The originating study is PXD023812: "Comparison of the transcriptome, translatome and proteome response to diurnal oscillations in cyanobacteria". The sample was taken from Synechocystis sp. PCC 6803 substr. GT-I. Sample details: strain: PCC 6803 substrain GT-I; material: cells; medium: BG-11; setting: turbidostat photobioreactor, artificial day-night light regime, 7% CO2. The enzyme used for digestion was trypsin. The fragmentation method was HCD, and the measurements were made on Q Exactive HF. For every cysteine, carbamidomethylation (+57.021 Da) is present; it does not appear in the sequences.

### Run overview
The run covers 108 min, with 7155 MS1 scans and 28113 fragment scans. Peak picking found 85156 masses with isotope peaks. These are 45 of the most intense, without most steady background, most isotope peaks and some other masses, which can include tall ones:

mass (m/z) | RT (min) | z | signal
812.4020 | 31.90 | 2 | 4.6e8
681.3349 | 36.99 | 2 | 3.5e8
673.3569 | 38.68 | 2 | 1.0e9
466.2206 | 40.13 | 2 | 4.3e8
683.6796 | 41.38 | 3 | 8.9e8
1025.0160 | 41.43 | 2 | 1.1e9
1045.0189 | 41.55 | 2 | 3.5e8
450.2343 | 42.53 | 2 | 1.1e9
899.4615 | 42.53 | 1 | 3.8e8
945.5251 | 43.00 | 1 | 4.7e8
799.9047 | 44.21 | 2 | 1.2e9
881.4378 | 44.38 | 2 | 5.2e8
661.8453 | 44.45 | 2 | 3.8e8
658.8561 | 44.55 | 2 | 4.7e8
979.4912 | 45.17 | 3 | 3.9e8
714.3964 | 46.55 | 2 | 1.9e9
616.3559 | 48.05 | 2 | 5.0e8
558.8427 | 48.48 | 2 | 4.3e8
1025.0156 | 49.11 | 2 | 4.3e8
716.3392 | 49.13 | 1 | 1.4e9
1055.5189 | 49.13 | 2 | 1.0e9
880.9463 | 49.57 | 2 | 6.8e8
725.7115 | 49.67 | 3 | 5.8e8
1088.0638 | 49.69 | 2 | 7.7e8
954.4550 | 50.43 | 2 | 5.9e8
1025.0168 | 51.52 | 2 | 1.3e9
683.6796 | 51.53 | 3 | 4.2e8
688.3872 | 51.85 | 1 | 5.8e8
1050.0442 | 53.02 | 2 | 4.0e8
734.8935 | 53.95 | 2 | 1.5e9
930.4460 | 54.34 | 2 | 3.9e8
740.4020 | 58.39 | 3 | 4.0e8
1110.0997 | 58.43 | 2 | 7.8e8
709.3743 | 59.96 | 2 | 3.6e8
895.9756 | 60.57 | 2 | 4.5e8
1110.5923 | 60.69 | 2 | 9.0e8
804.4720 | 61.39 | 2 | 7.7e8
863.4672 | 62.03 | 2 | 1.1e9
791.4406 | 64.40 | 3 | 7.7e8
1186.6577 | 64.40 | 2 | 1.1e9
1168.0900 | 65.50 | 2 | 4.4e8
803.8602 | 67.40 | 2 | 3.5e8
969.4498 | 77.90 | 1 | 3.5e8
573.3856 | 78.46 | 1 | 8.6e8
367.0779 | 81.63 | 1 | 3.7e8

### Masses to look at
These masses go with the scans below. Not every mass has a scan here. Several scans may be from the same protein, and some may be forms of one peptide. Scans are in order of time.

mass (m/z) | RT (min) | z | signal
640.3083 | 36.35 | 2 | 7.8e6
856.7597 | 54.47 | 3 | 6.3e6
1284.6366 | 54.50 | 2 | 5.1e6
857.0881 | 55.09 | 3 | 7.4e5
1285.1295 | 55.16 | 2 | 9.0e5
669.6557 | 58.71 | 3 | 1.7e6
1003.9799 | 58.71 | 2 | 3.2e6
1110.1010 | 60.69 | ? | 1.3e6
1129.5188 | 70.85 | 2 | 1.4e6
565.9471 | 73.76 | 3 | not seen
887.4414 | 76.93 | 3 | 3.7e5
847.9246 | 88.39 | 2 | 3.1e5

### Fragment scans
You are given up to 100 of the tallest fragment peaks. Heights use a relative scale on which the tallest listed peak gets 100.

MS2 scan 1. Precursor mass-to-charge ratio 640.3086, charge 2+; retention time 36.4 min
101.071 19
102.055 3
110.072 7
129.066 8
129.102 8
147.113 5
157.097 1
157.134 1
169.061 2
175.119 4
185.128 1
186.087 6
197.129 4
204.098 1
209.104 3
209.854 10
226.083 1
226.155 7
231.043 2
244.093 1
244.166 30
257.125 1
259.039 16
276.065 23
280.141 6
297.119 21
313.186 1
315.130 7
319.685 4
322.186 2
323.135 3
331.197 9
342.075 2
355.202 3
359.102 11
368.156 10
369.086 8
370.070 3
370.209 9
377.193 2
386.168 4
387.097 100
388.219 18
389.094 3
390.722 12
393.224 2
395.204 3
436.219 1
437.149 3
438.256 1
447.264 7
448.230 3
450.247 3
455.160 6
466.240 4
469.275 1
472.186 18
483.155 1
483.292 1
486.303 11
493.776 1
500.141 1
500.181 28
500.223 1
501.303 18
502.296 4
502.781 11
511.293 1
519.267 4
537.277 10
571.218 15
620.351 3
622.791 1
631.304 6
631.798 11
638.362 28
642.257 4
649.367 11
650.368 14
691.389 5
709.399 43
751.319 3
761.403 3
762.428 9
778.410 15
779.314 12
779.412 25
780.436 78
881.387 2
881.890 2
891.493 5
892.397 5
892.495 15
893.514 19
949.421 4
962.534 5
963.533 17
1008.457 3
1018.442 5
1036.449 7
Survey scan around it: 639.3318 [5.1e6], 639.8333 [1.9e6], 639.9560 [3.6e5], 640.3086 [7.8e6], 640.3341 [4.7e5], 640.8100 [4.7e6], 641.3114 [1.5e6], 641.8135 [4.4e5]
Marked peaks:
387.097	b3
780.436	y8
709.399	y7
244.166	y2
638.362	y6
500.181	b4
276.065	b2
893.514	y9
388.219	y4
472.186	a4
501.303	y5
571.218	b5
779.314	b7
390.722	y8^2
359.102	a3
631.798	precursor-NH3^2
502.781	y10^2
370.209	y4-H2O
331.197	y3
762.428	y8-H2O
129.102	y1-H2O
369.086	b3-H2O
1036.449	b10
110.072	imm(H)
226.155	y2-H2O
447.264	y9^2
280.141	AAH internal
631.304	precursor-H2O^2
892.397	b8
147.113	y1
1018.442	b10-H2O
691.389	y7-H2O
949.421	b9
642.257	b6
319.685	y6^2
751.319	a7
370.070	b3-NH3
620.351	y6-H2O
209.104	AH internal
1008.457	a10
355.202	y7^2
395.204	HIGS internal
393.224	IAAH internal
322.186	AHI internal
483.292	y5-H2O
483.155	b4-NH3
157.134	IA-CO internal
438.256	y9-H2O^2
185.128	IA internal
313.186	y3-H2O
493.776	y10-H2O^2
Candidate sequences:
* CDQ[Ammonia-loss]IAAHIGSPK - 0.75
From: Carboxyaminopropylagmatine dehydrogenase (slr0049, Q55131), if the peptide is right

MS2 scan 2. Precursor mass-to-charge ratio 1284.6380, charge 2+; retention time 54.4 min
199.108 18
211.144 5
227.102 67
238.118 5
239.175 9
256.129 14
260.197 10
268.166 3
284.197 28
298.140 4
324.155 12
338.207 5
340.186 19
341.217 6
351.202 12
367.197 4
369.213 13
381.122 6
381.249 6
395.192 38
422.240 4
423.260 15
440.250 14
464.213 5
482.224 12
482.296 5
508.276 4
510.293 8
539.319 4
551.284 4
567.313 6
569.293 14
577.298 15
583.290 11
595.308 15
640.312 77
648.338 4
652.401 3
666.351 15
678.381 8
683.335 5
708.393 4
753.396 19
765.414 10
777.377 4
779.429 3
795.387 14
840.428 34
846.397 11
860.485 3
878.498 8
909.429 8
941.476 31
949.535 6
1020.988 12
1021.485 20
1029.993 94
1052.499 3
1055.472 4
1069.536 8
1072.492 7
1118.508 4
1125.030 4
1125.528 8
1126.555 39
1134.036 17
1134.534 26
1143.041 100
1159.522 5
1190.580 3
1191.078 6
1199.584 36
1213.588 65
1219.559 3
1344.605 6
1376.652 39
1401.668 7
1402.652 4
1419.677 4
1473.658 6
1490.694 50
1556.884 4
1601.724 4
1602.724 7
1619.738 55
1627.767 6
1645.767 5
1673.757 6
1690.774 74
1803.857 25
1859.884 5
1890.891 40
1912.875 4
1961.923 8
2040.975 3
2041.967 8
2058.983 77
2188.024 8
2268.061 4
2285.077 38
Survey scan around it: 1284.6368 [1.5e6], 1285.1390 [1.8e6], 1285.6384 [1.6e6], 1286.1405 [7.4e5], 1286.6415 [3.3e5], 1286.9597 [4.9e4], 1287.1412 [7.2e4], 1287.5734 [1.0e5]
Marked peaks:
1143.041	y21^2
1029.993	y19^2
2058.983	y19
640.312	y5
1690.774	y15
227.102	PE internal
1213.588	y11
1619.738	y14
1490.694	y13
1890.891	y17
1376.652	y12
1126.555	y10
395.192	PEPA internal
2285.077	y21
1199.584	y22^2
840.428	y7
941.476	y8
284.197	b3
1134.534	y21-NH3^2
1803.857	y16
1021.485	y19-NH3^2
340.186	LPE internal
753.396	y6
199.108	PE-CO internal
1134.036	y21-H2O^2
595.308	PEPASL internal
423.260	y3
569.293	PASLAE internal
256.129	PAS internal
440.250	PASLA internal
369.213	PASL internal
482.224	PEPAS internal
1020.988	y19-H2O^2
324.155	PEP internal
583.290	y4
260.197	y2
765.414	b8
510.293	b5
1069.536	y9
1961.923	y18
2188.024	y20
2041.967	y19-NH3
878.498	b9
678.381	b7
1602.724	y14-NH3
381.122	GCY internal
949.535	b10
1191.078	y22-NH3^2
1673.757	y15-NH3
1473.658	y13-NH3
381.249	b4
238.118	PAS-H2O internal
482.296	a5
211.144	LP internal
1601.724	y14-H2O
298.140	EPA internal
2268.061	y21-NH3
1190.580	y22-H2O^2
1052.499	y9-NH3
2040.975	y19-H2O
860.485	b9-H2O
Candidate sequences:
* AVLPEPASLAENYSGQTSIGCYIK - 0.99
From: Carboxyaminopropylagmatine dehydrogenase (slr0049, Q55131)

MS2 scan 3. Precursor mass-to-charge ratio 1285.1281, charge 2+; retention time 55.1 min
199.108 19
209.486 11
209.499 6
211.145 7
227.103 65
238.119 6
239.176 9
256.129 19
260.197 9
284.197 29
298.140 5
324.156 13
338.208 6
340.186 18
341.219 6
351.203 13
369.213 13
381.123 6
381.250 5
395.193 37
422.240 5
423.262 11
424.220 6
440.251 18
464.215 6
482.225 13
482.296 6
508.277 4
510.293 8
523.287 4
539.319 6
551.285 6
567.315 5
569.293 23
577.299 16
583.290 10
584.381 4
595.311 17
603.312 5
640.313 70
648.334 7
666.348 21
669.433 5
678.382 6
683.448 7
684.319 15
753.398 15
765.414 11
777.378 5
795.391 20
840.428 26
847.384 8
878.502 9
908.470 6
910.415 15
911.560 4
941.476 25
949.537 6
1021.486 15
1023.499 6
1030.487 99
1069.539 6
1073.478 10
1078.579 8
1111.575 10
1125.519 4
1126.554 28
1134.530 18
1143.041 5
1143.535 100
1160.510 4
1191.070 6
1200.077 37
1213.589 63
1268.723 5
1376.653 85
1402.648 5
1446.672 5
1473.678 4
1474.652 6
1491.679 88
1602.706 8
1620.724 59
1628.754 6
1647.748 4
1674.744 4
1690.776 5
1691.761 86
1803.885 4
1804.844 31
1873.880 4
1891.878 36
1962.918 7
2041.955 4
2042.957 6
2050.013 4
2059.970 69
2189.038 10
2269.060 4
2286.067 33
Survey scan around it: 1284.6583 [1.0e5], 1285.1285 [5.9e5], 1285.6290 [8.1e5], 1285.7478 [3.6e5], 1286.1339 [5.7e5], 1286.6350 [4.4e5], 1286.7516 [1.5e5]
Compared with scan 2, the neutral mass is about 0.98 Da heavier. Shared peaks include scan 2's y5, y6, y7, y8, y9, y10, y11 and y12. Shifted by that mass: that scan's y13 to 1491.679, y14 to 1620.724, y15 to 1691.761, y16 to 1804.844, y17 to 1891.878.
Marked peaks:
1143.535	y21^2
1030.487	y19^2
1491.679	y13
1691.761	y15
1376.653	y12
640.313	y5
2059.970	y19
227.103	PE internal
1213.589	y11
1620.724	y14
1200.077	y22^2
395.193	PEPA internal
1891.878	y17
2286.067	y21
1804.844	y16
284.197	b3
1126.554	y10
840.428	y7
941.476	y8
569.293	PASLAE internal
256.129	PAS internal
199.108	PE-CO internal
1134.530	y21-H2O^2
340.186	LPE internal
440.251	PASLA internal
595.311	PEPASL internal
1021.486	y19-H2O^2
753.398	y6
324.156	PEP internal
482.225	PEPAS internal
369.213	PASL internal
765.414	b8
423.262	y3
583.290	y4
260.197	y2
878.502	b9
1602.706	y14-H2O
510.293	b5
1078.579	b11
1962.918	y18
211.145	LP internal
482.296	a5
2042.957	y19-NH3
1069.539	y9
381.123	GCY internal
678.382	b7
1474.652	y13-NH3
949.537	b10
1191.070	y22-H2O^2
238.119	PAS-H2O internal
381.250	b4
298.140	EPA internal
1473.678	y13-H2O
1674.744	y15-NH3
1873.880	y17-H2O
2041.955	y19-H2O
Candidate sequences:
* AVLPEPASLAEN[Deamidated]YSGQTSIGCYIK - 0.99
From: Carboxyaminopropylagmatine dehydrogenase (slr0049, Q55131)

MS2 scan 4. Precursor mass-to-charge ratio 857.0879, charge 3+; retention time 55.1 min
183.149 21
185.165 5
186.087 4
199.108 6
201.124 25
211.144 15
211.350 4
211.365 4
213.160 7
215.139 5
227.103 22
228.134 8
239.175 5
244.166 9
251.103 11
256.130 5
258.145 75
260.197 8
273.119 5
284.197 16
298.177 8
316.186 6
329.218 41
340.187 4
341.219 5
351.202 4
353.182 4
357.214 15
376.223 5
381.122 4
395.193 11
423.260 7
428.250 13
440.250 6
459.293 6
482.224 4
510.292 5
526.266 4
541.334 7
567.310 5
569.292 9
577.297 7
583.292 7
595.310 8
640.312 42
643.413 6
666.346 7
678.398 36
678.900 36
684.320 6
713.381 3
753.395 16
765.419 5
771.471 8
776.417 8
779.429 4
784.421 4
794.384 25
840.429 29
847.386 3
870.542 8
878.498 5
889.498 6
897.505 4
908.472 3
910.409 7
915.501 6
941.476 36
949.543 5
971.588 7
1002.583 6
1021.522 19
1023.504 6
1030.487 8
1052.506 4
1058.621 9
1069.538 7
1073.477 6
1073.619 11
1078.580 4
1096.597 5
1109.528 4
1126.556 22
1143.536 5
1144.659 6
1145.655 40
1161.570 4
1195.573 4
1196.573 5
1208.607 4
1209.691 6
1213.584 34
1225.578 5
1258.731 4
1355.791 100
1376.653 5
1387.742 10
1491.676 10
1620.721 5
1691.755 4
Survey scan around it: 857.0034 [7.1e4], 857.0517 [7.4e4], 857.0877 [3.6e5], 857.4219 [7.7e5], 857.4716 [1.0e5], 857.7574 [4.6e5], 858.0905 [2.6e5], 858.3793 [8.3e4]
The same neutral mass as scan 3, in a different charge state and at about the same time. Recurring here: that scan's y10, y11, y12, y13, y14, y15, y19^2 and y21^2.
Marked peaks:
258.145	SIG internal
640.312	y5
941.476	y8
1213.584	y11
840.429	y7
1126.556	y10
753.395	y6
284.197	b3
395.193	PEPA internal
1491.676	y13
569.292	PASLAE internal
595.310	PEPASL internal
1030.487	y19^2
260.197	y2
423.260	y3
1069.538	y9
583.292	y4
440.250	PASLA internal
1143.536	y21^2
1376.653	y12
256.130	PAS internal
510.292	b5
765.419	b8
1196.573	y11-H2O isotope
949.543	b10
878.498	b9
1620.721	y14
273.119	SGQ internal
1078.580	b11
526.266	y9-H2O^2
381.122	GCY internal
1691.755	y15
1052.506	y9-NH3
1195.573	y11-H2O
1109.528	y10-NH3
482.224	PEPAS internal
340.187	LPE internal
Candidate sequences:
* AVLPEPASLAEN[Deamidated]YSGQTSIGCYIK - 0.99
From: Carboxyaminopropylagmatine dehydrogenase (slr0049, Q55131)

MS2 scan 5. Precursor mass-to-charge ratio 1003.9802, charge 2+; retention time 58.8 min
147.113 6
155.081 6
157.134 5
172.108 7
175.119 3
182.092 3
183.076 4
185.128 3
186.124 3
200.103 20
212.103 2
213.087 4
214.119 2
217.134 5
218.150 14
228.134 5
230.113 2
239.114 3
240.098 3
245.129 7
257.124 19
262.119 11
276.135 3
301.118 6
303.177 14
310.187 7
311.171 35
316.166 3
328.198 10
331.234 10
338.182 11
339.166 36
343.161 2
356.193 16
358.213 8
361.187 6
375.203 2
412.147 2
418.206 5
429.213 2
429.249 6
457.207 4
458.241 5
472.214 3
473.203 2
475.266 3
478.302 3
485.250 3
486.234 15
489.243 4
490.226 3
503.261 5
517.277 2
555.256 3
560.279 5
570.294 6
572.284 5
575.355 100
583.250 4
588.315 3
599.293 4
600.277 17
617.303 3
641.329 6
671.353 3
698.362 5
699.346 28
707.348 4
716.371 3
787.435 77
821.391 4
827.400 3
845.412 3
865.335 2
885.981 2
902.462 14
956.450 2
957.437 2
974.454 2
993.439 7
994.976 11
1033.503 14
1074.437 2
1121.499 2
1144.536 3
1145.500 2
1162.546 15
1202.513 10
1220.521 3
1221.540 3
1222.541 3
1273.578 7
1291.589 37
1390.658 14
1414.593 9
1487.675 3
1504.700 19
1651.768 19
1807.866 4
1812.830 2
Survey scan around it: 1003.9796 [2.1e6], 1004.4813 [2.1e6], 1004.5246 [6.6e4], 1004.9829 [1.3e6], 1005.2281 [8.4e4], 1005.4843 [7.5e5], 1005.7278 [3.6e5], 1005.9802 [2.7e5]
Marked peaks:
575.355	y5
787.435	y7
1291.589	y11
339.166	b4-NH3
699.346	b7-NH3
200.103	b2
1504.700	y13
1651.768	y14
257.124	b3
600.277	b6-NH3
356.193	b4
1162.546	y10
486.234	b5-NH3
1390.658	y12
1033.503	y9
902.462	y8
218.150	y2
262.119	FN internal
994.976	precursor-H2O^2
338.182	b4-H2O
331.234	y3
328.198	a4
1202.513	b11-H2O
1414.593	b13-H2O
358.213	PFL internal
245.129	PF internal
1273.578	y11-H2O
172.108	a2
147.113	y1
429.249	PFLA internal
641.329	PDPFLA internal
361.187	VFN internal
570.294	PDPFL internal
217.134	PF-CO internal
503.261	b5
698.362	b7-H2O
418.206	GVFN internal
228.134	AGV internal
157.134	LA-CO internal
213.087	DP internal
599.293	b6-H2O
183.076	b2-NH3
457.207	PDPF internal
1807.866	y16
239.114	b3-H2O
617.303	b6
827.400	b8-H2O
185.128	LA internal
1487.675	y13-NH3
1144.536	y10-H2O
845.412	b8
716.371	b7
485.250	b5-H2O
478.302	y4
182.092	b2-H2O
240.098	b3-NH3
186.124	NV-CO internal
490.226	FNVE internal
475.266	a5
1220.521	b11
214.119	NV internal
957.437	b9-NH3
956.450	b9-H2O
375.203	AGVF internal
343.161	NVE internal
974.454	b9
Candidate sequences:
* QAGVFNVEEMDPDPFLAK - 0.99
From: Carboxyaminopropylagmatine dehydrogenase (slr0049, Q55131)

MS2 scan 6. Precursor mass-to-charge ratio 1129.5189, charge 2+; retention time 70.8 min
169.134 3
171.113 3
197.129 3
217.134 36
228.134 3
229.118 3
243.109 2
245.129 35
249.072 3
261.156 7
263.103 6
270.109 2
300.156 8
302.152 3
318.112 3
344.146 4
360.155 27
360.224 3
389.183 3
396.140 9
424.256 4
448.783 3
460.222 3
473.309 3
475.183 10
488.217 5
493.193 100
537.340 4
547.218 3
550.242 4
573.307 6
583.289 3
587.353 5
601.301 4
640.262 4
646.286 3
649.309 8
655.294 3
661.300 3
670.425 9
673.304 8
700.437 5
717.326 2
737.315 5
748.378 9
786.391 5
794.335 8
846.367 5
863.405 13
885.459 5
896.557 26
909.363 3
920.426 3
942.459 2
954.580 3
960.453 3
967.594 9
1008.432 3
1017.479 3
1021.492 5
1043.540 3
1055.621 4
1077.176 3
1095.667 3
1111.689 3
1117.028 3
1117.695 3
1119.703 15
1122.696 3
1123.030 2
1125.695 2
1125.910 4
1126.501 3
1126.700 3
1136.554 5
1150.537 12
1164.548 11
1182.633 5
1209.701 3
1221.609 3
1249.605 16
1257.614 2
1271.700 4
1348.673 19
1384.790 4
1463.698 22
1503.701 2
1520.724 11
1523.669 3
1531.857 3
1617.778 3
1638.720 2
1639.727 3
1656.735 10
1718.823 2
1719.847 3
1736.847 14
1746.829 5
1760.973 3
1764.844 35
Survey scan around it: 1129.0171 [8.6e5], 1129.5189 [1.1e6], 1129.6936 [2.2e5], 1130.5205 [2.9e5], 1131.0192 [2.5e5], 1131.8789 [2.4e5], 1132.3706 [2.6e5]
Marked peaks:
493.193	y4
217.134	PF-CO internal
1764.844	b16
245.129	PF internal
360.155	PFD internal
1463.698	b13
1348.673	b12
1249.605	b11
1736.847	a16
1150.537	b10
1520.724	b14
1656.735	y14
475.183	y4-H2O
396.140	y3
748.378	PWHEVV internal
300.156	b3
794.335	y7
649.309	PWHEV internal
263.103	FD internal
573.307	a6
737.315	y6
1021.492	b9
1746.829	b16-H2O
488.217	b5
601.301	b6
550.242	PWHE internal
640.262	y5
1221.609	a11
229.118	EV internal
302.152	MGL internal
1008.432	y9
909.363	y8
1617.778	b15
1639.727	y14-H2O isotope
318.112	GEM internal
583.289	b6-H2O
171.113	b2
460.222	a5
249.072	y2
1503.701	b14-NH3
270.109	N[Deamidated]GP internal
1638.720	y14-H2O
Candidate sequences:
* LGEMGLPWHEVVN[Deamidated]GPFPFDD via the M+1 peak - 0.90
From: Carboxyaminopropylagmatine dehydrogenase (slr0049, Q55131)

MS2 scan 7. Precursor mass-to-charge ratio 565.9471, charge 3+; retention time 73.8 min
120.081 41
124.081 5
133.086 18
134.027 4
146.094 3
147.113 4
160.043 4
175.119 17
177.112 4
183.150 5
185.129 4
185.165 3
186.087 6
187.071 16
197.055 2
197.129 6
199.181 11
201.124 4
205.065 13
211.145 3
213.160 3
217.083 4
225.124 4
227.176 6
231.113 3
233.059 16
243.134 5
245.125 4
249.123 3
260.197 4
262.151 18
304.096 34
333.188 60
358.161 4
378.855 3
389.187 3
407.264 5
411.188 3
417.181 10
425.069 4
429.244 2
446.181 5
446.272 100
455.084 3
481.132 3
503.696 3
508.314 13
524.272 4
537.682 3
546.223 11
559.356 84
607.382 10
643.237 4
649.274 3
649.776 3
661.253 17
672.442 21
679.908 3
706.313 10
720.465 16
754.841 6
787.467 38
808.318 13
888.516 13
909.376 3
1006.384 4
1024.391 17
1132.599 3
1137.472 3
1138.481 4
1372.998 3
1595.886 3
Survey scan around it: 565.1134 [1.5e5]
Marked peaks:
446.272	y4
559.356	y5
333.188	y3
120.081	imm(F)
787.467	y7
672.442	y6
262.151	y2
175.119	y1
888.516	y8
199.181	IL-CO internal
227.176	IL internal
243.134	LE internal
245.125	y2-NH3
185.129	AL internal
217.083	TD internal
358.161	LED internal
225.124	LE-H2O internal
249.123	FT internal
231.113	FT-H2O internal
1132.599	y10-H2O
429.244	y4-NH3
Candidate sequences:
* CAALEDFTDILLASR via the M+1 peak - 0.90
From: Carboxyaminopropylagmatine dehydrogenase (slr0049, Q55131)

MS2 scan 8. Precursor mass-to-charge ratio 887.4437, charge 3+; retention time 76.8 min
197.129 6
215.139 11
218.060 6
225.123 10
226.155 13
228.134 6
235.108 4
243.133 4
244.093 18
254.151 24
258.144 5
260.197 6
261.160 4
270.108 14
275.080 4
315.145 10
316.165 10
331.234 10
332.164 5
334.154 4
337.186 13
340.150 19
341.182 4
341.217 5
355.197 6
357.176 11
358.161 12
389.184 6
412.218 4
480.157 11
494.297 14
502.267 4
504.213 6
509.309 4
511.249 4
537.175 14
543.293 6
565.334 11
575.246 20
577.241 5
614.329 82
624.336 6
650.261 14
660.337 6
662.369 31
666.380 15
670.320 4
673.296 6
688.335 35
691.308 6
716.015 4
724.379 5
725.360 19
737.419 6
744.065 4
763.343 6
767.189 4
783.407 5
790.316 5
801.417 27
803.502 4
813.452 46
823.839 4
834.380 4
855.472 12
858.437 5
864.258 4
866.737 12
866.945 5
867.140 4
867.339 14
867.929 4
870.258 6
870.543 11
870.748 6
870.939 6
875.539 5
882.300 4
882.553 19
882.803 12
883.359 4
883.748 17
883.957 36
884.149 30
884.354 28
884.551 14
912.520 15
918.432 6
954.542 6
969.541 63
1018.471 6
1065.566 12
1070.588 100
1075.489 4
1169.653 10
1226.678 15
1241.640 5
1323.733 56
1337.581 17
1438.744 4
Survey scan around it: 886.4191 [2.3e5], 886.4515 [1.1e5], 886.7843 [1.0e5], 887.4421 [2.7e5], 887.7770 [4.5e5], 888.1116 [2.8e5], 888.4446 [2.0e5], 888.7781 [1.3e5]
Marked peaks:
1070.588	y10
969.541	y9
1323.733	y13
813.452	y7
688.335	b7
662.369	y13^2
801.417	b8
254.151	PGV internal
575.246	b6
244.093	b3
1337.581	b13
666.380	y6
912.520	y8
1226.678	y12
270.108	DPG internal
494.297	y4
565.334	y5
357.176	b4
480.157	CGFD internal
1169.653	y11
331.234	y3
355.197	PGVT internal
504.213	b5
1018.471	b10
737.419	b8-CH4SO
218.060	GC internal
624.336	b7-CH4SO
660.337	a7
389.184	AGLM[Oxidation] internal
260.197	y2
783.407	b8-H2O
258.144	GVT internal
858.437	b9
332.164	LM[Oxidation]A internal
670.320	b7-H2O
412.218	PGVTG internal
235.108	AY internal
275.080	GCG internal
1075.489	b11
511.249	b6-CH4SO
Candidate sequences:
* DAGLM[Oxidation]ALLGCGFDPGVTGVFTAYALK - 0.99
From: Carboxyaminopropylagmatine dehydrogenase (slr0049, Q55131)

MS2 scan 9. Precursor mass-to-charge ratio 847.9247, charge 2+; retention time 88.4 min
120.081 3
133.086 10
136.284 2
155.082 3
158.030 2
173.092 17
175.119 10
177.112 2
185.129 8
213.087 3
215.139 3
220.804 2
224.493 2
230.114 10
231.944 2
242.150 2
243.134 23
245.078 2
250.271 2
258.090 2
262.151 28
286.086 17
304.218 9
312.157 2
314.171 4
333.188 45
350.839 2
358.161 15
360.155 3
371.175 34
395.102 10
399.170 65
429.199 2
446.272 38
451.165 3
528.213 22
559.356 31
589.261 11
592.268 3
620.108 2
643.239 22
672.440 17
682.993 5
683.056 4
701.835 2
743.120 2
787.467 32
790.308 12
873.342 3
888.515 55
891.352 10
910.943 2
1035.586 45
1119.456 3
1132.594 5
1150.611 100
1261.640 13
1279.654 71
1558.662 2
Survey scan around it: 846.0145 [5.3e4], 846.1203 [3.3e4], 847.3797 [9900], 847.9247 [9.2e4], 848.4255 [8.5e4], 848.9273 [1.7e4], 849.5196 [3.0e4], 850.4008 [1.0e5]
Marked peaks:
1150.611	y10
1279.654	y11
888.515	y8
1035.586	y9
333.188	y3
446.272	y4
787.467	y7
559.356	y5
262.151	y2
243.134	LE internal
672.440	y6
358.161	LED internal
1261.640	y11-H2O
175.119	y1
185.129	AL internal
1132.594	y10-H2O
314.171	ALE internal
120.081	imm(F)
215.139	LE-CO internal
429.199	ALED internal
245.078	ED internal
Candidate sequences:
* CAALEDFTDILLASR - 0.99
From: Carboxyaminopropylagmatine dehydrogenase (slr0049, Q55131)

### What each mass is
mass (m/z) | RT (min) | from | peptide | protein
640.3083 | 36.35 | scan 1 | CDQ[Ammonia-loss]IAAHIGSPK (uncertain) | slr0049, if the peptide is right
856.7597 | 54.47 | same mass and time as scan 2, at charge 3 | AVLPEPASLAENYSGQTSIGCYIK | slr0049
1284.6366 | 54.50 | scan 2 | AVLPEPASLAENYSGQTSIGCYIK | slr0049
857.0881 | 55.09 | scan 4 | AVLPEPASLAEN[Deamidated]YSGQTSIGCYIK | slr0049
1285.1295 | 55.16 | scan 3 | AVLPEPASLAEN[Deamidated]YSGQTSIGCYIK | slr0049
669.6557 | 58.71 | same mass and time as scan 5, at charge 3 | QAGVFNVEEMDPDPFLAK | slr0049
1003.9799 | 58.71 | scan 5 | QAGVFNVEEMDPDPFLAK | slr0049
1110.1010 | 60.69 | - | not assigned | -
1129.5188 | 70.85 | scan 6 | LGEMGLPWHEVVN[Deamidated]GPFPFDD via the M+1 peak | slr0049
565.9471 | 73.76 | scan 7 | CAALEDFTDILLASR via the M+1 peak | slr0049
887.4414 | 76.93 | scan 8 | DAGLM[Oxidation]ALLGCGFDPGVTGVFTAYALK | slr0049
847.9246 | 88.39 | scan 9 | CAALEDFTDILLASR | slr0049

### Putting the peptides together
- Scans 2, 3, 4, 5, 6, 7, 8 and 9: 5 peptides of Carboxyaminopropylagmatine dehydrogenase (slr0049, Q55131). These scans cover residues 20-34, 127-152, 286-309 and 361-398 of its 398 residues. Scan 1 may belong here too.